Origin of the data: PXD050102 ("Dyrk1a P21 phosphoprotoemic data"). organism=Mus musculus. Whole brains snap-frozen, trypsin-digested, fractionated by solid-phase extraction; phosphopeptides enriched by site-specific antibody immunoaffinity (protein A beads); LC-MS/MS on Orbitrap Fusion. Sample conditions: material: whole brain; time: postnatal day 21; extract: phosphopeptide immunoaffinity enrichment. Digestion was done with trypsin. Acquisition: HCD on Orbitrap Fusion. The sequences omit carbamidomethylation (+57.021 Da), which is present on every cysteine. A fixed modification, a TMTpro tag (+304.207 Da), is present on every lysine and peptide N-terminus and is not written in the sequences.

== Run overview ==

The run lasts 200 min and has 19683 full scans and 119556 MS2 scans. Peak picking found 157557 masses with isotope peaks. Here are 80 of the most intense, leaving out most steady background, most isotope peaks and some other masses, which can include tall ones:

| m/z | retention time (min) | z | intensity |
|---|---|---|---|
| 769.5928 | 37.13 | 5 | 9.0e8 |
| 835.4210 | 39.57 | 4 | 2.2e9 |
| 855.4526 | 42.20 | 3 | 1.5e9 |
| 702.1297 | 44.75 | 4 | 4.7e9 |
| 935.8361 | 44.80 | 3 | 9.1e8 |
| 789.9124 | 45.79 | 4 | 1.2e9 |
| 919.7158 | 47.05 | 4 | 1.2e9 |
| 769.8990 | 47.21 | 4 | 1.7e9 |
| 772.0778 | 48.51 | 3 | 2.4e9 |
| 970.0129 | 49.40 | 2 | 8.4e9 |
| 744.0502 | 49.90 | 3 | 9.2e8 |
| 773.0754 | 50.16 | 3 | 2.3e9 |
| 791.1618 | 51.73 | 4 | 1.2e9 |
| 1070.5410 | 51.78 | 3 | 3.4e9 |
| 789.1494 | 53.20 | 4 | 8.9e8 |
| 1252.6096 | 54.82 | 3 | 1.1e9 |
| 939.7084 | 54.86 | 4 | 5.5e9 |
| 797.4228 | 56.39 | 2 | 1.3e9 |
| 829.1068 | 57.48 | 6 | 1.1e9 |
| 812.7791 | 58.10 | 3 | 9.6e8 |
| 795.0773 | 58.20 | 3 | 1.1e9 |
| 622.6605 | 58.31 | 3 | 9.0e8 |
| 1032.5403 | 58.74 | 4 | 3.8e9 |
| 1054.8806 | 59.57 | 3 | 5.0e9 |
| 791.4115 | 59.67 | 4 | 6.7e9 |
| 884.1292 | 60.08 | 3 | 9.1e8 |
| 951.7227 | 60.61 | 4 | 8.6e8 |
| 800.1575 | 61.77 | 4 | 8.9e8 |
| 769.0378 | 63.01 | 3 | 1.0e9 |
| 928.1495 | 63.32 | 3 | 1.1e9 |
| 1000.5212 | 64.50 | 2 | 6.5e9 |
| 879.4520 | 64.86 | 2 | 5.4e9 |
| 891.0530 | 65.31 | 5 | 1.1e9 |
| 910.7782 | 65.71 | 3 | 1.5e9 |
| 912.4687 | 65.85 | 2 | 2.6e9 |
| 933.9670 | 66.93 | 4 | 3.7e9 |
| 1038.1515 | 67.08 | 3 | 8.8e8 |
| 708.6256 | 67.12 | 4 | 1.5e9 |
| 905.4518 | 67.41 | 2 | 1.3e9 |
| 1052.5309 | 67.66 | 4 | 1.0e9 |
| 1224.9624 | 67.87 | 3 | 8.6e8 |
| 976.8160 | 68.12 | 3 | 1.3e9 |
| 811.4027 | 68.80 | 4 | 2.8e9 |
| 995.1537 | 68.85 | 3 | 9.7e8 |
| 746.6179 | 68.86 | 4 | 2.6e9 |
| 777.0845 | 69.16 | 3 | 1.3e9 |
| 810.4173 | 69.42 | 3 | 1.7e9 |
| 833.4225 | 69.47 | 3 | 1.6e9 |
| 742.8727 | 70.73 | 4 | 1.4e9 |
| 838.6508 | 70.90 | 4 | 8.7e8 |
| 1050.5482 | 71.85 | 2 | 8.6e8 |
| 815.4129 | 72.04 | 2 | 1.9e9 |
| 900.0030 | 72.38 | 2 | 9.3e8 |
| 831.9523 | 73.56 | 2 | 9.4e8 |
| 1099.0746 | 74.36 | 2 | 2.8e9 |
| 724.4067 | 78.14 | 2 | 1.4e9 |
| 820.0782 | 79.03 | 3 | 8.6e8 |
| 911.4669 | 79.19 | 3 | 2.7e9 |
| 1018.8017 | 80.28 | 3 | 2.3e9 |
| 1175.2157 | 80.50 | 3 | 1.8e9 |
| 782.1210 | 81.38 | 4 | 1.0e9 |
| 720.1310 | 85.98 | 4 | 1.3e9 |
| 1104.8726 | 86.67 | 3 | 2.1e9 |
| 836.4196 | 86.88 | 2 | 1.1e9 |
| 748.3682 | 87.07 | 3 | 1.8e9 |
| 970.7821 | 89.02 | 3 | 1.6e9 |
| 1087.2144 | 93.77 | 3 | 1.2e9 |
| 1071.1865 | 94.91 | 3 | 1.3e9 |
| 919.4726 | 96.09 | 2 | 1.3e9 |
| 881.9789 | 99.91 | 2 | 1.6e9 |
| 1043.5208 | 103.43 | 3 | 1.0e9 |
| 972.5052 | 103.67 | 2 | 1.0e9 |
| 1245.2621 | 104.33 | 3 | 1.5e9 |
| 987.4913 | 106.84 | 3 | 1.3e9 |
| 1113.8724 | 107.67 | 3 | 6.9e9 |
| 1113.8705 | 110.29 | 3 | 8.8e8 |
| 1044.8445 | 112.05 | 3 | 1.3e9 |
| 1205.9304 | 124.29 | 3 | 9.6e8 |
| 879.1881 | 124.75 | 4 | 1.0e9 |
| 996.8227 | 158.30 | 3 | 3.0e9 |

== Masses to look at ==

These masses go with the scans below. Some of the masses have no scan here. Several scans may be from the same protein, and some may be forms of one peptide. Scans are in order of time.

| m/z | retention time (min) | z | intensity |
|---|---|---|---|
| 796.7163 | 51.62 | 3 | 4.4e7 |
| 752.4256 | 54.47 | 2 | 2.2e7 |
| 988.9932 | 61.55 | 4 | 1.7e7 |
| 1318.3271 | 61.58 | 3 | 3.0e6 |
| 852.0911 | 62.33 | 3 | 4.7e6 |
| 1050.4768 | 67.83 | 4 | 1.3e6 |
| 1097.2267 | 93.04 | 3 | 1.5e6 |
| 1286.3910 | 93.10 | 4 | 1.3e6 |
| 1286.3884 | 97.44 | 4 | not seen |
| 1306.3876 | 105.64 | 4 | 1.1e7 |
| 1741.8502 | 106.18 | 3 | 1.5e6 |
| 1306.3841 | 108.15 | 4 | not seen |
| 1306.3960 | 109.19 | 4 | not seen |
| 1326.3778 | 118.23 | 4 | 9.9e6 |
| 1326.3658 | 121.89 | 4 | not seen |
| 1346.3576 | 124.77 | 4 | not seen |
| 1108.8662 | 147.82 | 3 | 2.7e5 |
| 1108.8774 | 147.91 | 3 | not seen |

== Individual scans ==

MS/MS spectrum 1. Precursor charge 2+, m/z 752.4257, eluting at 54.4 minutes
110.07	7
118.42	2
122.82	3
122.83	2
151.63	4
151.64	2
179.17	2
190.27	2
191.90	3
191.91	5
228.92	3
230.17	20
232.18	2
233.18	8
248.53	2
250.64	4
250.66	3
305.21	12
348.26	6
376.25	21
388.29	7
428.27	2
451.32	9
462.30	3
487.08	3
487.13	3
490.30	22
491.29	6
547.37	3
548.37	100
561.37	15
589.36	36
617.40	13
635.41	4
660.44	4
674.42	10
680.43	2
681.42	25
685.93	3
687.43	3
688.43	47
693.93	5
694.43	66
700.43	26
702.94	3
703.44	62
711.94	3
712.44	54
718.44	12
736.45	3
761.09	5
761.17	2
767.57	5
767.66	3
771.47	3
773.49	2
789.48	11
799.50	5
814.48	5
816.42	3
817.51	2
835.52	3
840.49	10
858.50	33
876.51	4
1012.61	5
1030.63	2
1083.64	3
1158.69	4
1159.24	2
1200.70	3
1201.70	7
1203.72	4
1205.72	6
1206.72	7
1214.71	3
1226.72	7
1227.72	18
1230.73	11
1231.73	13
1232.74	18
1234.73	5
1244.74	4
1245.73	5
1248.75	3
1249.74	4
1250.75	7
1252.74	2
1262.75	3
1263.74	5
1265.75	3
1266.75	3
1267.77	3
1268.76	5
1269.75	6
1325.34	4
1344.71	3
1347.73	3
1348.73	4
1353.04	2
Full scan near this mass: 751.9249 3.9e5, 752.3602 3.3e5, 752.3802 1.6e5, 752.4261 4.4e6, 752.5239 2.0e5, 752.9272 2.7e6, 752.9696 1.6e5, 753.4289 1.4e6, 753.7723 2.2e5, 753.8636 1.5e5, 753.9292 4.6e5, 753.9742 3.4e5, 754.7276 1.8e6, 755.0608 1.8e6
Fragment matches: y1+ +K at 451.32, y2+ +P at 548.37, y4+ +TS(+79.97) at 816.42, b1+ +A at 376.25, b2+ +N at 490.30, b3+ +V at 589.36, b4+ +V at 688.43, b5+ +T at 789.48, y3-H3PO4+ at 617.40, y4-H3PO4+ at 718.44, y5-H3PO4+ at 817.51, y7-H3PO4+ at 1030.63, b5-H2O+ at 771.47, b6-H3PO4+ at 858.50, a1+ at 348.26, a2+ at 462.30, a3+ at 561.37, a4+ at 660.44, p-H3PO4++ at 703.44, tag ion at 305.21
Interpretation: ANVVTS(+79.97)PK (confidence 98%)

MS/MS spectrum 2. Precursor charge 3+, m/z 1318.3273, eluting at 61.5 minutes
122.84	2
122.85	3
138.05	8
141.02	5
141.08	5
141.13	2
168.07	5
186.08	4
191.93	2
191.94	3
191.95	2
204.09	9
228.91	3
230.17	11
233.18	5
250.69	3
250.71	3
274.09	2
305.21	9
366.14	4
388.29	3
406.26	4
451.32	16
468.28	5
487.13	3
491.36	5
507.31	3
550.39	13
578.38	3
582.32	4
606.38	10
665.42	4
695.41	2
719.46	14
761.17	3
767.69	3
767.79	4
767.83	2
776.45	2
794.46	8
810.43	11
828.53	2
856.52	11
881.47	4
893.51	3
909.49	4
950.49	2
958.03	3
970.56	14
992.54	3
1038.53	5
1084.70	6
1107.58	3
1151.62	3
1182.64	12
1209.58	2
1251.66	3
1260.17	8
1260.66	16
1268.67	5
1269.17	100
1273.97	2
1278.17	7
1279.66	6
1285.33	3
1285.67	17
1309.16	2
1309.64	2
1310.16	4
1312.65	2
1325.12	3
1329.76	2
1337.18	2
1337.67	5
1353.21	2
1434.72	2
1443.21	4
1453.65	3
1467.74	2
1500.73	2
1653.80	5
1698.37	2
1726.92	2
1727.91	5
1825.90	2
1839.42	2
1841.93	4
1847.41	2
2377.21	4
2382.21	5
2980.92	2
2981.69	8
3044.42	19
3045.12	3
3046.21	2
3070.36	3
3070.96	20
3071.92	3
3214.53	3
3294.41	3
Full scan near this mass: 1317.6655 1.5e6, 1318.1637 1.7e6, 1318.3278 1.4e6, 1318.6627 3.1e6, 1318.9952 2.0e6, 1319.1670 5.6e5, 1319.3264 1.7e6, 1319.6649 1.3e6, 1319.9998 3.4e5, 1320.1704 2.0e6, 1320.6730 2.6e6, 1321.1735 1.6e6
Fragment matches: y1+ +K at 451.32, y2+ +V at 550.39, y3+ +D at 665.42, y4+ +E at 794.46, y5+ +D at 909.49, y6+ +E at 1038.53, y7+ +I at 1151.62, y10+ +NTT at 1467.74, b1+ +T at 406.26, b2+ +T at 507.31, b3+ +V at 606.38, b4+ +I at 719.46, b5+ +H at 856.52, b6+ +N at 970.56, b8+ +PD at 1182.64, b11++ +GNK at 893.51, b12++ +E at 958.03, y4-H2O+ at 776.45, y19-H3PO4++ at 1337.18, y21-H3PO4++ at 1443.21, b13-H3PO4++ at 992.54, b15-H3PO4++ at 1107.58, a3+ at 578.38, a5+ at 828.53, p-H3PO4+++ at 1285.67, p-NH3+++ at 1312.65, tag ion at 305.21, y19-H3PO4++ isotope at 1337.67
Interpretation: TTVIHNPDGNKES(+79.97)TESSNTTIEDEDVK (confidence 85%); or TTVIHNPDGNKEST(+79.97)ESSNTTIEDEDVK (confidence 5%)
These differ only in where the modification sits.

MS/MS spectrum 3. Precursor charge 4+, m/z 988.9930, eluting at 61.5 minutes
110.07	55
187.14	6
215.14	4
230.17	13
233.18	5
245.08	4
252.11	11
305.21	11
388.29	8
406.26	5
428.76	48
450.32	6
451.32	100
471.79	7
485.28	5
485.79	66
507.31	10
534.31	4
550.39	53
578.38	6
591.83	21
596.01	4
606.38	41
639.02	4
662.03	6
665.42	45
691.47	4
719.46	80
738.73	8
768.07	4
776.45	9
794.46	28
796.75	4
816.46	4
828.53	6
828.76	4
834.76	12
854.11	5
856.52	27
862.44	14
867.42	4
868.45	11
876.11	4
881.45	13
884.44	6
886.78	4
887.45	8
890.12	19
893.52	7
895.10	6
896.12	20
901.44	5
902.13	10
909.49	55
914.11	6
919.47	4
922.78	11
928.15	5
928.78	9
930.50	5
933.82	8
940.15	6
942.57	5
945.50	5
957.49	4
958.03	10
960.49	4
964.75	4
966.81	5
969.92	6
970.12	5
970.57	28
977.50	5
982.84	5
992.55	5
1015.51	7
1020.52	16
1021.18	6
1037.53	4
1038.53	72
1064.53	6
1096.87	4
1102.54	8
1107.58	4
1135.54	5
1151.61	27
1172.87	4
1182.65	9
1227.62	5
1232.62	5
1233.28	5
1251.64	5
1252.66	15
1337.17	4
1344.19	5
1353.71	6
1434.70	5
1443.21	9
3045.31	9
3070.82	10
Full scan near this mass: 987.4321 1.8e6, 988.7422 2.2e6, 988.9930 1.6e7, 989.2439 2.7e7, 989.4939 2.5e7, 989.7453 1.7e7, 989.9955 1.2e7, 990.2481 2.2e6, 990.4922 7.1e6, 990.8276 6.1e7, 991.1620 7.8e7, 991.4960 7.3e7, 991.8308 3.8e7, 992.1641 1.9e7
The same neutral mass as scan 2, in a different charge state and at about the same time. Shared peaks include that scan's b12++, y1+, y2+, y3+, y4+, y5+, y6+ and y7+.
Fragment matches: y1+ +K at 451.32, y2+ +V at 550.39, y3+ +D at 665.42, y4+ +E at 794.46, y5+ +D at 909.49, y6+ +E at 1038.53, y7+ +I at 1151.61, y8+ +T at 1252.66, b1+ +T at 406.26, b2+ +T at 507.31, b3+ +V at 606.38, b4+ +I at 719.46, b5+ +H at 856.52, b5++ at 428.76, b6+ +N at 970.57, b6++ at 485.79, b7++ +P at 534.31, b8+ +D at 1182.65, b8++ at 591.83, b10+ +GN at 1353.71, b11++ +K at 893.52, b11+++ at 596.01, b12++ +E at 958.03, b12+++ at 639.02, b18+++ at 867.42, y4-H2O+ at 776.45, y6-H2O+ at 1020.52, y19-H3PO4++ at 1337.17, y21-H3PO4++ at 1443.21, b13-H3PO4++ at 992.55, b15-H3PO4++ at 1107.58, b18-H3PO4++ at 1251.64, a3+ at 578.38, a4+ at 691.47, a5+ at 828.53, a6+ at 942.57, TI-CO internal at 187.14, TI internal at 215.14, ED internal at 245.08, HN internal at 252.11, PDGNK internal at 816.46, PDGNKE internal at 945.50, imm(H) at 110.07, tag ion at 305.21
Interpretation: TTVIHNPDGNKES(+79.97)TESSNTTIEDEDVK (confidence 85%); or TTVIHNPDGNKEST(+79.97)ESSNTTIEDEDVK (confidence 5%)
These differ only in where the modification sits.

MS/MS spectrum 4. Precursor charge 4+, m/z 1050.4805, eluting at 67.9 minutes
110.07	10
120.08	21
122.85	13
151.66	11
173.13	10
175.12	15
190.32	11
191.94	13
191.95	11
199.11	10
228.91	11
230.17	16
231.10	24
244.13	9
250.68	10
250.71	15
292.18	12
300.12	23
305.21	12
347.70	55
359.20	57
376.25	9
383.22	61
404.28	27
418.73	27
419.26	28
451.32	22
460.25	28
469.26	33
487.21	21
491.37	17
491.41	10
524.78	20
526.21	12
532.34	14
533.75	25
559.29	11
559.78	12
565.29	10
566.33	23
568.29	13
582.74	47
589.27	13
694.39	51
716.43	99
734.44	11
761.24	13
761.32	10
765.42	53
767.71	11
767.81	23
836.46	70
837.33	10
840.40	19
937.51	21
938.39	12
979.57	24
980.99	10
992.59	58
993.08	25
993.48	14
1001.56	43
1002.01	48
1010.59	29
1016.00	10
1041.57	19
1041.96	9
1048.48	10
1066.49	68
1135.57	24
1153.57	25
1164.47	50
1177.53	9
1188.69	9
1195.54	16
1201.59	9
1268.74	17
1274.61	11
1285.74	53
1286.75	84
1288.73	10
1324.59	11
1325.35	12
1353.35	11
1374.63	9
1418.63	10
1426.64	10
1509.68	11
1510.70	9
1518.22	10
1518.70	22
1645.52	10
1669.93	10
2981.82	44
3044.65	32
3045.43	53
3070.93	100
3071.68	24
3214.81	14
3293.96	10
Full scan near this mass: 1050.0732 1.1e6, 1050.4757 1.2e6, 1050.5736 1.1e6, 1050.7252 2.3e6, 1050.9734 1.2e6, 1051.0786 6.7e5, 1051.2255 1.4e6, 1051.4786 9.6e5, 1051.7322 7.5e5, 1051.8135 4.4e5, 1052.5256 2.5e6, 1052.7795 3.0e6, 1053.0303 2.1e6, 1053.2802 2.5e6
Fragment matches: y1+ +R at 175.12, y3+ +PS at 359.20, y4+ +S(+79.97) at 526.21, y7+ +SSH at 837.33, y8+ +T at 938.39, y10+ +PE at 1164.47, y10++ at 582.74, b1+ +N at 419.26, b2+ +F at 566.33, b3+ +Q at 694.39, b4+ +A at 765.42, b5+ +A at 836.46, b6+ +T at 937.51, b8+ +ES at 1153.57, b21++ at 1274.61, b25++ at 1518.22, y5-H3PO4+ at 565.29, y8-H3PO4+ at 840.40, y10-H3PO4+ at 1066.49, y10-H3PO4++ at 533.75, y11-H3PO4+ at 1195.54, y12-H3PO4+ at 1324.59, y25-H3PO4++ at 1374.63, b8-H2O+ at 1135.57, b16-NH3++ at 1016.00, b20-NH3++ at 1201.59, AAT internal at 244.13, imm(H) at 110.07, imm(F) at 120.08, tag ion at 305.21
Interpretation: NFQAATESISNSENIHNGSLEQTEEPETSSHS(+79.97)PSR (confidence 98%)

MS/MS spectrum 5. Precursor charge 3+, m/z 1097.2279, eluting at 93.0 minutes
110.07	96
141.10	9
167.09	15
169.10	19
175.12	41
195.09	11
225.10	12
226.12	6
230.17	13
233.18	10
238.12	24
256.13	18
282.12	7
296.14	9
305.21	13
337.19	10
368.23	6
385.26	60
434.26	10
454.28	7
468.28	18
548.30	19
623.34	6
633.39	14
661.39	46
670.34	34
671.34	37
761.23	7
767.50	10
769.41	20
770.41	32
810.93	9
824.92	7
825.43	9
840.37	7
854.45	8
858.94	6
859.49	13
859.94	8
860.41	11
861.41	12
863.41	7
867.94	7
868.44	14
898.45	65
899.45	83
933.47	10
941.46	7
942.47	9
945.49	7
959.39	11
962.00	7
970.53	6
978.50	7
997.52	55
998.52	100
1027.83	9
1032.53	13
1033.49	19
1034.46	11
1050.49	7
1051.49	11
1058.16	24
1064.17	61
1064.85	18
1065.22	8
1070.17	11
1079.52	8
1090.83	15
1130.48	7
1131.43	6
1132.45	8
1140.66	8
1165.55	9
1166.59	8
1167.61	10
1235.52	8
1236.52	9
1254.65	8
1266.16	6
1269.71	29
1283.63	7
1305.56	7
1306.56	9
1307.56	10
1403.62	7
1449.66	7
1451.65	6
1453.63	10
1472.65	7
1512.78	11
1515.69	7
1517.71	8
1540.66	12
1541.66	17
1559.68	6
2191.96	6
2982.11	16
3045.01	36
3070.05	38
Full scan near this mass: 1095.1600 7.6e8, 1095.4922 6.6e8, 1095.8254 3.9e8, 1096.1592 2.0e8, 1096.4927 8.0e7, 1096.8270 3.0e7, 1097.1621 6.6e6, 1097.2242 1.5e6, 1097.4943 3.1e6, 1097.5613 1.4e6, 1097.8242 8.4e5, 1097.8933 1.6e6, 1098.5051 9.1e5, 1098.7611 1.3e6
Fragment matches: y4+ at 861.41, y7+ +PDG at 1130.48, y13++ at 898.45, b1+ +E at 434.26, b2+ +N at 548.30, b3+ +I at 661.39, b5+ +PT at 859.49, b8+ +PAL at 1140.66, b9+ +E at 1269.71, y7-H3PO4+ at 1032.53, y9-H3PO4+ at 1283.63, y15-H3PO4++ at 962.00, y21-H3PO4++ at 1266.16, a3+ at 633.39, PDGNKE internal at 945.49, imm(H) at 110.07, tag ion at 305.21
Interpretation: ENIPTPALEPQTTVIHNPDGNKES(+79.97) (confidence 50%); or ENIPTPALEPQTT(+79.97)VIHNPDGNKES (confidence 15%); or ENIPTPALEPQT(+79.97)TVIHNPDGNKES (confidence 10%)
These differ only in where the modification sits.

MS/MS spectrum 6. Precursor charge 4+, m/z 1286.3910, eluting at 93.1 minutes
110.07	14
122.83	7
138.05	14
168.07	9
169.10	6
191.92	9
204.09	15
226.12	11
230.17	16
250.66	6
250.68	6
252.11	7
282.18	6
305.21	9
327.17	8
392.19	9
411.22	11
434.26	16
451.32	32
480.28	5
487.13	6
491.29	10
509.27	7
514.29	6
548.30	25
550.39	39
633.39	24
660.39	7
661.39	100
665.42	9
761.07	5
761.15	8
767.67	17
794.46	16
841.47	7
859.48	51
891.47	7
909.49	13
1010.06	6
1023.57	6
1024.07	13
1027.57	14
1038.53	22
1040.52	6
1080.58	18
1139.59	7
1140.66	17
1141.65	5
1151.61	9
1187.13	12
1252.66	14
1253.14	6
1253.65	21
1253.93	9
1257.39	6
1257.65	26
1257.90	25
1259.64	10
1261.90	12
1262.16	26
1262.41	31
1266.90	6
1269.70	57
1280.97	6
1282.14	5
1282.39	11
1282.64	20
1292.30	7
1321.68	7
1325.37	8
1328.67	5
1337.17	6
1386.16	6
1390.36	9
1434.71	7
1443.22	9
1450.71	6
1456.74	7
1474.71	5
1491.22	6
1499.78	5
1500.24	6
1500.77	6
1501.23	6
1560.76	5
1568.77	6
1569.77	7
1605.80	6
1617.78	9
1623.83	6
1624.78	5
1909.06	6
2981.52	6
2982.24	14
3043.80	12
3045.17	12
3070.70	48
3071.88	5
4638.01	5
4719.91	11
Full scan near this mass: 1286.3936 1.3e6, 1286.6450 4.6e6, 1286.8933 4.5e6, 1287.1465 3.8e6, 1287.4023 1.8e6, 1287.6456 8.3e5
Fragment matches: y1+ +K at 451.32, y2+ +V at 550.39, y3+ +D at 665.42, y4+ +E at 794.46, y5+ +D at 909.49, y6+ +E at 1038.53, y7+ +I at 1151.61, y8+ +T at 1252.66, y19++ at 1386.16, b1+ +E at 434.26, b2+ +N at 548.30, b3+ +I at 661.39, b5+ +PT at 859.48, b7+ +PA at 1027.57, b8+ +L at 1140.66, b9+ +E at 1269.70, b15+ at 1909.06, b16++ +H at 1023.57, b17++ +N at 1080.58, y5-H2O+ at 891.47, y19-H3PO4++ at 1337.17, y21-H3PO4++ at 1443.22, y22-H3PO4++ at 1500.24, y23-H3PO4++ at 1568.77, b5-H2O+ at 841.47, a3+ at 633.39, p-H3PO4++++ at 1261.90, p-NH3++++ at 1282.14, PA internal at 169.10, PQ internal at 226.12, HN internal at 252.11, PAL internal at 282.18, PQT internal at 327.17, PALE internal at 411.22, PTPAL internal at 480.28, imm(H) at 110.07, tag ion at 305.21, b16++ isotope at 1024.07, p-H3PO4++++ isotope at 1262.16, p-H3PO4++++ 2nd isotope at 1262.41, p-NH3++++ isotope at 1282.39, p-NH3++++ 2nd isotope at 1282.64
Interpretation: ENIPTPALEPQTTVIHNPDGNKESTES(+79.97)SNTTIEDEDVK (confidence 30%); or ENIPTPALEPQTTVIHNPDGNKESTESS(+79.97)NTTIEDEDVK (confidence 30%); or ENIPTPALEPQTTVIHNPDGNKES(+79.97)TESSNTTIEDEDVK (confidence 20%); or ENIPTPALEPQTTVIHNPDGNKEST(+79.97)ESSNTTIEDEDVK (confidence 10%)
These differ only in where the modification sits.

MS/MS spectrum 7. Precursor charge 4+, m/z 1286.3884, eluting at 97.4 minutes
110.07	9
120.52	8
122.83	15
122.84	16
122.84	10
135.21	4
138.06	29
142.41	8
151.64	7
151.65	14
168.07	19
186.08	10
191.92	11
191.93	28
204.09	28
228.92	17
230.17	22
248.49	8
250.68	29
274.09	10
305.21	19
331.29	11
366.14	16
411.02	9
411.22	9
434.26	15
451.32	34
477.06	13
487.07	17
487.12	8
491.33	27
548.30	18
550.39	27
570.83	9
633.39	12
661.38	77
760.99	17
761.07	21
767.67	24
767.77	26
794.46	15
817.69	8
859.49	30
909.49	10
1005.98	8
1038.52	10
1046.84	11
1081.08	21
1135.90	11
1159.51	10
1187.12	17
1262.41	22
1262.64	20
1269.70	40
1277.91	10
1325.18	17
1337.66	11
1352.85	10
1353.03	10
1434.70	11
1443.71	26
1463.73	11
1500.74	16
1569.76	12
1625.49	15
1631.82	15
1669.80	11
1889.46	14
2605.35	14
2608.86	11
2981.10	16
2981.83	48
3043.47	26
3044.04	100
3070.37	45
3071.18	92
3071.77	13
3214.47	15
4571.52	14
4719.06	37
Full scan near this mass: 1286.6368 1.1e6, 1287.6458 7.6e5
Fragment matches: y1+ +K at 451.32, y2+ +V at 550.39, y4+ +ED at 794.46, y5+ +D at 909.49, y6+ +E at 1038.52, b1+ +E at 434.26, b2+ +N at 548.30, b3+ +I at 661.38, b5+ +PT at 859.49, b9+ at 1269.70, a3+ at 633.39, imm(H) at 110.07, tag ion at 305.21
Interpretation: ENIPTPALEPQTTVIHNPDGNKES(+79.97)TESSNTTIEDEDVK (confidence 15%); or ENIPTPALEPQTTVIHNPDGNKESTES(+79.97)SNTTIEDEDVK (confidence 15%); or ENIPTPALEPQTTVIHNPDGNKESTESS(+79.97)NTTIEDEDVK (confidence 15%); or ENIPTPALEPQTT(+79.97)VIHNPDGNKESTESSNTTIEDEDVK (confidence 10%)
These differ only in where the modification sits.

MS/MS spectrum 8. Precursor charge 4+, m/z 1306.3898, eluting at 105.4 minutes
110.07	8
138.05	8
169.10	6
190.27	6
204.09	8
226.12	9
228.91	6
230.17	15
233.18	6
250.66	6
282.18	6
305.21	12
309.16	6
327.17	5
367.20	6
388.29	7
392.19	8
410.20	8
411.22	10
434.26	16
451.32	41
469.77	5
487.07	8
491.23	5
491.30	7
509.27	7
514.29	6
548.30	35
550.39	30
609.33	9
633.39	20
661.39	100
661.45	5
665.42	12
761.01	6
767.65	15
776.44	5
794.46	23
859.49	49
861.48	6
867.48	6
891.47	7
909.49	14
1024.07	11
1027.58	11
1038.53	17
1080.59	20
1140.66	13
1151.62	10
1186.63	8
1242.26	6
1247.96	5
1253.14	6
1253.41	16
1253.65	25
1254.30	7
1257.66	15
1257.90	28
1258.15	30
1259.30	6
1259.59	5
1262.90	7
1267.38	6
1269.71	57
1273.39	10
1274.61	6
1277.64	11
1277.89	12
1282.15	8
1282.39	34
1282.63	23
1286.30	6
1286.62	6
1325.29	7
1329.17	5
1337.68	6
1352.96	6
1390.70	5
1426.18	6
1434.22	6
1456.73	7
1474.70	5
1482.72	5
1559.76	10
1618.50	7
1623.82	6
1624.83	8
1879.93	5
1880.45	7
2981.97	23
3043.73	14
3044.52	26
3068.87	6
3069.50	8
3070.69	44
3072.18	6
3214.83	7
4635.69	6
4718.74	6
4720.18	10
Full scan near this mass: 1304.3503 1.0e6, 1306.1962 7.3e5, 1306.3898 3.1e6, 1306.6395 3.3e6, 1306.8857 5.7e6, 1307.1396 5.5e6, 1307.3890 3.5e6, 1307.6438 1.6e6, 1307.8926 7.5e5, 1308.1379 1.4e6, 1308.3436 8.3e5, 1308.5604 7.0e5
Fragment matches: y1+ +K at 451.32, y2+ +V at 550.39, y3+ +D at 665.42, y4+ +E at 794.46, y5+ +D at 909.49, y6+ +E at 1038.53, y7+ +I at 1151.62, b1+ +E at 434.26, b2+ +N at 548.30, b3+ +I at 661.39, b5+ +PT at 859.49, b7+ +PA at 1027.58, b8+ +L at 1140.66, b9+ +E at 1269.71, b17++ at 1080.59, b19++ +PD at 1186.63, y4-H2O+ at 776.44, y5-H2O+ at 891.47, y12-H3PO4+ at 1623.82, a3+ at 633.39, PA internal at 169.10, PQ internal at 226.12, PAL internal at 282.18, PQT-H2O internal at 309.16, PQT internal at 327.17, PTPA internal at 367.20, PALE internal at 411.22, PTPALE internal at 609.33, imm(H) at 110.07, tag ion at 305.21, y12-H3PO4+ isotope at 1624.83
Interpretation: ENIPTPALEPQTTVIHNPDGNKES(+79.97)TES(+79.97)SNTTIEDEDVK (confidence 20%); or ENIPTPALEPQTTVIHNPDGNKES(+79.97)TESS(+79.97)NTTIEDEDVK (confidence 20%); or ENIPTPALEPQTTVIHNPDGNKEST(+79.97)ESS(+79.97)NTTIEDEDVK (confidence 10%); or ENIPTPALEPQTTVIHNPDGNKEST(+79.97)ES(+79.97)SNTTIEDEDVK (confidence 10%)
These differ only in where the modification sits.

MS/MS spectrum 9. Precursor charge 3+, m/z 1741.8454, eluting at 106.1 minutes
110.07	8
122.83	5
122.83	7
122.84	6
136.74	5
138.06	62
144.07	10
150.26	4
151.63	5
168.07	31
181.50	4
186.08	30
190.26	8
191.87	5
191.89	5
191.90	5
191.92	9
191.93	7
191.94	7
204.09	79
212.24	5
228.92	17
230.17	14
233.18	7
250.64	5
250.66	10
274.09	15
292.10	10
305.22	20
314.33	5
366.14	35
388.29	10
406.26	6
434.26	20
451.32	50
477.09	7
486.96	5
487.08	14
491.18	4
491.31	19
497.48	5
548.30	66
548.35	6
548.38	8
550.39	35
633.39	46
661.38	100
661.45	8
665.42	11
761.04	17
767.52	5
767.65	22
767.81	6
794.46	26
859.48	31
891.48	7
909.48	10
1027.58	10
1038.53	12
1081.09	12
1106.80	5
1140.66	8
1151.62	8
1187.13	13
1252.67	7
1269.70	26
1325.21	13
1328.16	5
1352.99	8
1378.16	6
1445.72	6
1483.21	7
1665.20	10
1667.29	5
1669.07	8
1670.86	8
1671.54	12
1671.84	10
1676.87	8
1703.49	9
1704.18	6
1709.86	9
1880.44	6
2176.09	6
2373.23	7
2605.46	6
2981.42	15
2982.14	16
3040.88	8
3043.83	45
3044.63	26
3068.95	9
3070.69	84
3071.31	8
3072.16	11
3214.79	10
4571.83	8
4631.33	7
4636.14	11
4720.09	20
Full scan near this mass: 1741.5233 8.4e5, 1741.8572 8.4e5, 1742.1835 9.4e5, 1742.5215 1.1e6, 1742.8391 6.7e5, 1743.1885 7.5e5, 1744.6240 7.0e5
Fragment matches: none
Interpretation: no confident match

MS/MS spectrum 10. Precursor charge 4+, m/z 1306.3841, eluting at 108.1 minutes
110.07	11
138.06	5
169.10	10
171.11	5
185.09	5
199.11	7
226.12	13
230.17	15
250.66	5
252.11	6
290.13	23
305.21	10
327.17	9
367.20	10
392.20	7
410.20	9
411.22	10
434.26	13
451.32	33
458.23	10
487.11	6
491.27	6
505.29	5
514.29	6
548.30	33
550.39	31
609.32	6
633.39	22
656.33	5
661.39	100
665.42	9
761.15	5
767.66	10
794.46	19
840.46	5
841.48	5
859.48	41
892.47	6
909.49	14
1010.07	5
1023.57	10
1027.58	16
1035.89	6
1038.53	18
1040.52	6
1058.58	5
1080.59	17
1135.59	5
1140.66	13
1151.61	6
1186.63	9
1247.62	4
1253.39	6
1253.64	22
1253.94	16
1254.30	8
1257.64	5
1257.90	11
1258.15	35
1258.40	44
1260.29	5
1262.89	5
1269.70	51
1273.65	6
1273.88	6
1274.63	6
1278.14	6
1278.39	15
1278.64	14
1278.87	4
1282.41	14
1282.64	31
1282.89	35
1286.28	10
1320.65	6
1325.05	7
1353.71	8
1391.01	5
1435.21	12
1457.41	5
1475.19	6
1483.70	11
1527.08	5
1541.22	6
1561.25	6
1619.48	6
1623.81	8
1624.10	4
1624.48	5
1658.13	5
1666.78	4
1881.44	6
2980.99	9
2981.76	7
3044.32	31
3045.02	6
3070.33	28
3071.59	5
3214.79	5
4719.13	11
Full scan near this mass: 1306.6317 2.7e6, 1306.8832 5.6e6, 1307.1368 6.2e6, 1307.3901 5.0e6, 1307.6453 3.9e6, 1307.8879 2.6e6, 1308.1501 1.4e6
Fragment matches: y1+ +K at 451.32, y2+ +V at 550.39, y3+ +D at 665.42, y4+ +E at 794.46, y5+ +D at 909.49, y6+ +E at 1038.53, y7+ +I at 1151.61, y9+ +TT at 1353.71, b1+ +E at 434.26, b2+ +N at 548.30, b3+ +I at 661.39, b5+ +PT at 859.48, b7+ +PA at 1027.58, b8+ +L at 1140.66, b9+ +E at 1269.70, b16++ at 1023.57, b17++ +N at 1080.59, b19++ +PD at 1186.63, y12-H3PO4+ at 1623.81, b5-H2O+ at 841.48, a3+ at 633.39, PA internal at 169.10, PT-CO internal at 171.11, PT internal at 199.11, PQ internal at 226.12, HN internal at 252.11, PQT internal at 327.17, PTPA internal at 367.20, PALE internal at 411.22, PTPALE internal at 609.32, imm(H) at 110.07, tag ion at 305.21
Interpretation: ENIPTPALEPQTTVIHNPDGNKES(+79.97)TES(+79.97)SNTTIEDEDVK (confidence 30%); or ENIPTPALEPQTTVIHNPDGNKES(+79.97)TESS(+79.97)NTTIEDEDVK (confidence 30%); or ENIPTPALEPQTTVIHNPDGNKEST(+79.97)ES(+79.97)SNTTIEDEDVK (confidence 15%); or ENIPTPALEPQTTVIHNPDGNKEST(+79.97)ESS(+79.97)NTTIEDEDVK (confidence 15%)
These differ only in where the modification sits.

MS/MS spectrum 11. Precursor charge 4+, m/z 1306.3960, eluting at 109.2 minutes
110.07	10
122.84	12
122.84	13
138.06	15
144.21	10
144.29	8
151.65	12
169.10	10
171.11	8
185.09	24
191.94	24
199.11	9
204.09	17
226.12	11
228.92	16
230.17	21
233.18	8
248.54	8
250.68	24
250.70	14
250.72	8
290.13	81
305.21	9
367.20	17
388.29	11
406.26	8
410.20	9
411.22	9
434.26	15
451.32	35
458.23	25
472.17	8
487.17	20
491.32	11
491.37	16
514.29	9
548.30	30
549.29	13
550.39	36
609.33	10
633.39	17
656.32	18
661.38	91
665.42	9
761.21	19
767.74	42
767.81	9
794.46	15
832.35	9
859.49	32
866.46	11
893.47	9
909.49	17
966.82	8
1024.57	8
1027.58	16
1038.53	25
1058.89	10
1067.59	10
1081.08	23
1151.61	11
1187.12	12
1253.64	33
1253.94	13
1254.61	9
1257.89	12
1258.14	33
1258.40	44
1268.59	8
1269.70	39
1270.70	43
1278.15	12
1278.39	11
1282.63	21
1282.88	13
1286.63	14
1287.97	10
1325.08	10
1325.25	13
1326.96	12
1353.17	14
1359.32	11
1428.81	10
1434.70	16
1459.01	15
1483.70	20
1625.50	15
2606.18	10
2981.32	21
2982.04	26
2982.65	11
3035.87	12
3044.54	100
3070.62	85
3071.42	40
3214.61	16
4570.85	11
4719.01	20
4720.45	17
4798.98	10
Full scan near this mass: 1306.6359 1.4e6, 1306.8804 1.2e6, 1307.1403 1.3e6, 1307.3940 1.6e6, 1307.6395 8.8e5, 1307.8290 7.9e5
Fragment matches: none
Interpretation: none found

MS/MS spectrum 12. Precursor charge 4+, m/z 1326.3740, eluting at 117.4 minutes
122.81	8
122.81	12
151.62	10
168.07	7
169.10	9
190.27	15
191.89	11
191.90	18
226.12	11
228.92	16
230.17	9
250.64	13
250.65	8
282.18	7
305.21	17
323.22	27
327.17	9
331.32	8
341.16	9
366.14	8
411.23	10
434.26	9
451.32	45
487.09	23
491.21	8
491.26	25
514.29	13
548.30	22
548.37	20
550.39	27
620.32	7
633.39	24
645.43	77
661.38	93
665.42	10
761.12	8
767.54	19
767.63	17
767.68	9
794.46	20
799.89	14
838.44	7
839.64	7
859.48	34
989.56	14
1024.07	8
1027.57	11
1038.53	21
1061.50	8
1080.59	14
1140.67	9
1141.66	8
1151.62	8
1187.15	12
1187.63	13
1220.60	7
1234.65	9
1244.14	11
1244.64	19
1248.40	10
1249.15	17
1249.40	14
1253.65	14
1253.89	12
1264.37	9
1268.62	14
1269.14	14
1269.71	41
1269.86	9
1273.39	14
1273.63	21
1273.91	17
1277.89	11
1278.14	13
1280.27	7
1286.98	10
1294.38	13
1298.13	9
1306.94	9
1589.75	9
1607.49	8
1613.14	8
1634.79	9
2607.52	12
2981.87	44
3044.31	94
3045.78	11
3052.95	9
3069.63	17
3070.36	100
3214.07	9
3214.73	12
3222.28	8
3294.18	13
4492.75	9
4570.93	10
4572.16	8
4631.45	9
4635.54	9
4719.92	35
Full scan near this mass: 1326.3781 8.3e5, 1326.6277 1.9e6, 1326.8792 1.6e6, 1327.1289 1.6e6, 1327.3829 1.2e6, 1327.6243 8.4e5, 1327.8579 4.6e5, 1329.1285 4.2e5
Fragment matches: y1+ +K at 451.32, y2+ +V at 550.39, y3+ +D at 665.42, y4+ +E at 794.46, y6+ +ED at 1038.53, y7+ +I at 1151.62, b1+ +E at 434.26, b2+ +N at 548.30, b3+ +I at 661.38, b5+ +PT at 859.48, b7+ +PA at 1027.57, b8+ +L at 1140.67, b9+ +E at 1269.71, b17++ at 1080.59, y8-H3PO4+ at 1234.65, a3+ at 633.39, PAL internal at 282.18, PQT internal at 327.17, PALE internal at 411.23, tag ion at 305.21
Interpretation: ENIPTPALEPQTTVIHNPDGNKESTES(+79.97)S(+79.97)NTT(+79.97)IEDEDVK (confidence 10%); or ENIPTPALEPQTTVIHNPDGNKES(+79.97)TES(+79.97)SNTT(+79.97)IEDEDVK (confidence 10%); or ENIPTPALEPQTTVIHNPDGNKES(+79.97)TESS(+79.97)NTT(+79.97)IEDEDVK (confidence 10%); or ENIPTPALEPQTTVIHNPDGNKES(+79.97)TES(+79.97)S(+79.97)NTTIEDEDVK (confidence 5%)
These differ only in where the modification sits.

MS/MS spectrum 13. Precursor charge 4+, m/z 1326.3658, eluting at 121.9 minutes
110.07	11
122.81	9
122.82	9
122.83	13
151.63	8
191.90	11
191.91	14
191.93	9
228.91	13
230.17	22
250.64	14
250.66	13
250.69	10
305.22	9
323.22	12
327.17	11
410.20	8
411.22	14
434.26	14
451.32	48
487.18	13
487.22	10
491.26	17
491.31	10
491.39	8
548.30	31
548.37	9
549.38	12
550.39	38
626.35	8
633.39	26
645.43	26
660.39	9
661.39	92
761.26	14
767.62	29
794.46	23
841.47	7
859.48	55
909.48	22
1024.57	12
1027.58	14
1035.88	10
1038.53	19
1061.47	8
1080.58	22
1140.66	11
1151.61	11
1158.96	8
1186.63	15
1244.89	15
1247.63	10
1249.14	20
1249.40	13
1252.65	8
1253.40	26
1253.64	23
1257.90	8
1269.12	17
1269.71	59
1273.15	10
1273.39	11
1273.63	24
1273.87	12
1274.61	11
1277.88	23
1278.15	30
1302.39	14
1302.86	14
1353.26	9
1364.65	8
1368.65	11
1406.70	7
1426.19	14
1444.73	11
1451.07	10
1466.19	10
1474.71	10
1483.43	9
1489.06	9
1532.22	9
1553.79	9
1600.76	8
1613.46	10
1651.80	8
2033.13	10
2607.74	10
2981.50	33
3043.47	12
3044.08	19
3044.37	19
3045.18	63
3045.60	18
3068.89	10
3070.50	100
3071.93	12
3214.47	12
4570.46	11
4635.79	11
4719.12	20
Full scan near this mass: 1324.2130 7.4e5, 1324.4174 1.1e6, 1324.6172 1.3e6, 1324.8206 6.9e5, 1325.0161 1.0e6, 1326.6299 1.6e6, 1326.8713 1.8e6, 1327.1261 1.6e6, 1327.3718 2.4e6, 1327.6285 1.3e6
Fragment matches: y1+ +K at 451.32, y2+ +V at 550.39, y4+ +ED at 794.46, y5+ +D at 909.48, y6+ +E at 1038.53, y7+ +I at 1151.61, y8+ +T at 1252.65, b1+ +E at 434.26, b2+ +N at 548.30, b3+ +I at 661.39, b5+ +PT at 859.48, b7+ +PA at 1027.58, b8+ +L at 1140.66, b9+ +E at 1269.71, b17++ at 1080.58, b19++ +PD at 1186.63, b5-H2O+ at 841.47, a3+ at 633.39, PQT internal at 327.17, PALE internal at 411.22, imm(H) at 110.07, tag ion at 305.22
Interpretation: ENIPTPALEPQTTVIHNPDGNKES(+79.97)TES(+79.97)S(+79.97)NTTIEDEDVK (confidence 20%); or ENIPTPALEPQTTVIHNPDGNKES(+79.97)T(+79.97)ES(+79.97)SNTTIEDEDVK (confidence 10%); or ENIPTPALEPQTTVIHNPDGNKES(+79.97)T(+79.97)ESS(+79.97)NTTIEDEDVK (confidence 10%); or ENIPTPALEPQTTVIHNPDGNKEST(+79.97)ES(+79.97)S(+79.97)NTTIEDEDVK (confidence 10%)
These differ only in where the modification sits.

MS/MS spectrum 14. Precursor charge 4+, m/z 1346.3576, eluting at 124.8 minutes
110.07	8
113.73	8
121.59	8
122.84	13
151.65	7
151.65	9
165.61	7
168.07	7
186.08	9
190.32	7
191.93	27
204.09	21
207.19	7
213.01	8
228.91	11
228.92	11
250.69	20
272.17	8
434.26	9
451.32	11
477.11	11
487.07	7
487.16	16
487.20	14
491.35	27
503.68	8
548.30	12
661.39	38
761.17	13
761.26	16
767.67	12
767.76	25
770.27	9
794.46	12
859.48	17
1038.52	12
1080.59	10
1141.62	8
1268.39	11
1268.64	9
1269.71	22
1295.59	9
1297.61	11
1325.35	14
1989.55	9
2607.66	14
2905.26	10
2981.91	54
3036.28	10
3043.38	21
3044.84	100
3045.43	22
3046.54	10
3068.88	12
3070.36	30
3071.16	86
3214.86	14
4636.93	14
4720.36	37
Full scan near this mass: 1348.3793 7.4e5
Fragment matches: none
Interpretation: no reliable match

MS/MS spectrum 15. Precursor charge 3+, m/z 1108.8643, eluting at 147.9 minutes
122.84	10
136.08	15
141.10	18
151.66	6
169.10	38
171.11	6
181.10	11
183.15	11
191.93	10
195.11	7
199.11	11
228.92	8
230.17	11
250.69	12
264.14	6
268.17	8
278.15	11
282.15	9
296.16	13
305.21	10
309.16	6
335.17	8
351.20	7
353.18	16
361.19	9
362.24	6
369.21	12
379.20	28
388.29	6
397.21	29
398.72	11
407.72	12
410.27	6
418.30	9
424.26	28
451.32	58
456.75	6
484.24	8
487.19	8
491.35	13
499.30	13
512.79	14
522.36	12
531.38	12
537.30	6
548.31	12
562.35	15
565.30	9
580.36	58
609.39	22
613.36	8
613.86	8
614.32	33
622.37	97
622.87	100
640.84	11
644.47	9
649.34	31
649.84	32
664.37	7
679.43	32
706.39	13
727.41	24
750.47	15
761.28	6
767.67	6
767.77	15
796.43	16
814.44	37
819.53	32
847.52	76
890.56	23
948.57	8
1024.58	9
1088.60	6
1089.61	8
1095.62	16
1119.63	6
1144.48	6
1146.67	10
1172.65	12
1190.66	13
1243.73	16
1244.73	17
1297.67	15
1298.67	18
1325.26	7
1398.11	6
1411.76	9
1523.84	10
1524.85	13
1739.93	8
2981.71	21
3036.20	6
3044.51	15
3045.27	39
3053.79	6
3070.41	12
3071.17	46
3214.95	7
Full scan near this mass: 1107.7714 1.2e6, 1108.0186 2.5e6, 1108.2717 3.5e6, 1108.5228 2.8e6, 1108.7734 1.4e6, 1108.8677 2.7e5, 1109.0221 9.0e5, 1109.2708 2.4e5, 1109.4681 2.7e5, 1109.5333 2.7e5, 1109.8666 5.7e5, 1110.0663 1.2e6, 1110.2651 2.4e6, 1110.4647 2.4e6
Fragment matches: y1+ +K at 451.32, y2+ +A at 522.36, y3+ +S at 609.39, y5+ +PL at 819.53, y5++ at 410.27, y6+ +A at 890.56, b1+ +L at 418.30, b2+ +I at 531.38, b3+ +L at 644.47, tag ion at 305.21
Interpretation: LILT(+79.97)DNGSAPTFCSDDEDVAPLSAK (confidence 55%); or LILTDNGS(+79.97)APTFCSDDEDVAPLSAK (confidence 15%); or LILTDNGSAPTFCS(+79.97)DDEDVAPLSAK (confidence 10%); or LILTDNGSAPT(+79.97)FCSDDEDVAPLSAK (confidence 10%)
These differ only in where the modification sits.

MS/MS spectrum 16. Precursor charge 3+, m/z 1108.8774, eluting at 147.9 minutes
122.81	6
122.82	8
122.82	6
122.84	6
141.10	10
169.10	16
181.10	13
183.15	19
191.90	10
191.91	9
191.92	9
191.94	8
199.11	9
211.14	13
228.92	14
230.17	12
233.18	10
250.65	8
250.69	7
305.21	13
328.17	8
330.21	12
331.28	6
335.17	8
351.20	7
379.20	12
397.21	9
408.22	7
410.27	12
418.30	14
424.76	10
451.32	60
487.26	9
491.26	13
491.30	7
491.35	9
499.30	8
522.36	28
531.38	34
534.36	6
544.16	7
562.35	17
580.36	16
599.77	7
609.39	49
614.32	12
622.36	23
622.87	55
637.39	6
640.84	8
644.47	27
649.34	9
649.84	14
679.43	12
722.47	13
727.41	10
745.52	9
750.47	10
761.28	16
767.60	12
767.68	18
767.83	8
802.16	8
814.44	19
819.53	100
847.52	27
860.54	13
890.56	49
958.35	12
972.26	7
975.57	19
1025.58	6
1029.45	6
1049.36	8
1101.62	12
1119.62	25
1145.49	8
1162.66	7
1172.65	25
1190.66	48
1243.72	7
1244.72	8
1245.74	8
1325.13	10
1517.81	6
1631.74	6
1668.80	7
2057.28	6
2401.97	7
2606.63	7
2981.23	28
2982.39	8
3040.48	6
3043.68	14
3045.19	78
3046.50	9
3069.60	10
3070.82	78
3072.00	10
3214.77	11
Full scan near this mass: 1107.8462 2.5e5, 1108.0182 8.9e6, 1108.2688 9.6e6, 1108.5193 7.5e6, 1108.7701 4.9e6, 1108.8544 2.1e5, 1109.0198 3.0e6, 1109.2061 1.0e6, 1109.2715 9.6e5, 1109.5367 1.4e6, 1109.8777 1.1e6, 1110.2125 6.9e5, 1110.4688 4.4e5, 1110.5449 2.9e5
Fragment matches: y1+ +K at 451.32, y2+ +A at 522.36, y3+ +S at 609.39, y4+ +L at 722.47, y5+ +P at 819.53, y5++ at 410.27, y6+ +A at 890.56, b1+ +L at 418.30, b2+ +I at 531.38, b3+ +L at 644.47, b4+ +T at 745.52, b5+ +D at 860.54, b8-NH3+ at 1101.62, b9-NH3+ at 1172.65, b12-NH3+ at 1517.81, tag ion at 305.21
Interpretation: LILTDNGSAPTFCS(+79.97)DDEDVAPLSAK (confidence 50%); or LILTDNGSAPT(+79.97)FCSDDEDVAPLSAK (confidence 30%); or LILTDNGS(+79.97)APTFCSDDEDVAPLSAK (confidence 10%)
These differ only in where the modification sits.

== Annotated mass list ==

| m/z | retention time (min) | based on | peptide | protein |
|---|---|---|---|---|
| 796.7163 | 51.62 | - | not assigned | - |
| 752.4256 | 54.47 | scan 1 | ANVVTS(+79.97)PK | Camk2d (or a close relative) |
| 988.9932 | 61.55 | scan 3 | TTVIHNPDGNKES(+79.97)TESSNTTIEDEDVK (site uncertain) | Camk2d (or a close relative) |
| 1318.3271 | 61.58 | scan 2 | TTVIHNPDGNKES(+79.97)TESSNTTIEDEDVK (site uncertain) | Camk2d (or a close relative) |
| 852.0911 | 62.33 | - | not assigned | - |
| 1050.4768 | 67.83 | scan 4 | NFQAATESISNSENIHNGSLEQTEEPETSSHS(+79.97)PSR | Fam193a |
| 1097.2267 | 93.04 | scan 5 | ENIPTPALEPQTTVIHNPDGNKES(+79.97) (uncertain) | Camk2d, if the peptide is right |
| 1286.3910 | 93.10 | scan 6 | ENIPTPALEPQTTVIHNPDGNKESTES(+79.97)SNTTIEDEDVK (site uncertain) | Camk2d |
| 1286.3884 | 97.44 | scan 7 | ENIPTPALEPQTTVIHNPDGNKES(+79.97)TESSNTTIEDEDVK (only a guess) | Camk2d, if the peptide is right |
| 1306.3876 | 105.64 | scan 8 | ENIPTPALEPQTTVIHNPDGNKES(+79.97)TES(+79.97)SNTTIEDEDVK (only a guess) | Camk2d, if the peptide is right |
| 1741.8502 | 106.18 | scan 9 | not assigned | - |
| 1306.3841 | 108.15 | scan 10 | ENIPTPALEPQTTVIHNPDGNKES(+79.97)TES(+79.97)SNTTIEDEDVK (site uncertain) | Camk2d |
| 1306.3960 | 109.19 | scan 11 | not assigned | - |
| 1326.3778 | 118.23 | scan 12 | ENIPTPALEPQTTVIHNPDGNKESTES(+79.97)S(+79.97)NTT(+79.97)IEDEDVK (only a guess) | Camk2d, if the peptide is right |
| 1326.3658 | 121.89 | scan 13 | ENIPTPALEPQTTVIHNPDGNKES(+79.97)TES(+79.97)S(+79.97)NTTIEDEDVK (only a guess) | Camk2d, if the peptide is right |
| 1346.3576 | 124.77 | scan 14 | not assigned | - |
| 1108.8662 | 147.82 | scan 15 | LILT(+79.97)DNGSAPTFCSDDEDVAPLSAK (site uncertain) | Fam193a |
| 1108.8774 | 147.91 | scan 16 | LILTDNGSAPTFCS(+79.97)DDEDVAPLSAK (site uncertain) | Fam193a |

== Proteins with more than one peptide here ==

- Scans 1, 2, 3, 6 and 10: 3 peptides of Isoform 4 of Calcium/calmodulin-dependent protein kinase type II subunit delta (Camk2d, Q6PHZ2-5). These scans cover residues 333-378 of its 512 residues. 2 of the peptides could also come from a close relative. Scans 5, 7, 8, 12 and 13 may belong here too.
- Scans 4, 15 and 16: 2 peptides of Protein FAM193A (Fam193a, Q8CGI1). These scans cover residues 280-304 and 960-994 of its 1231 residues.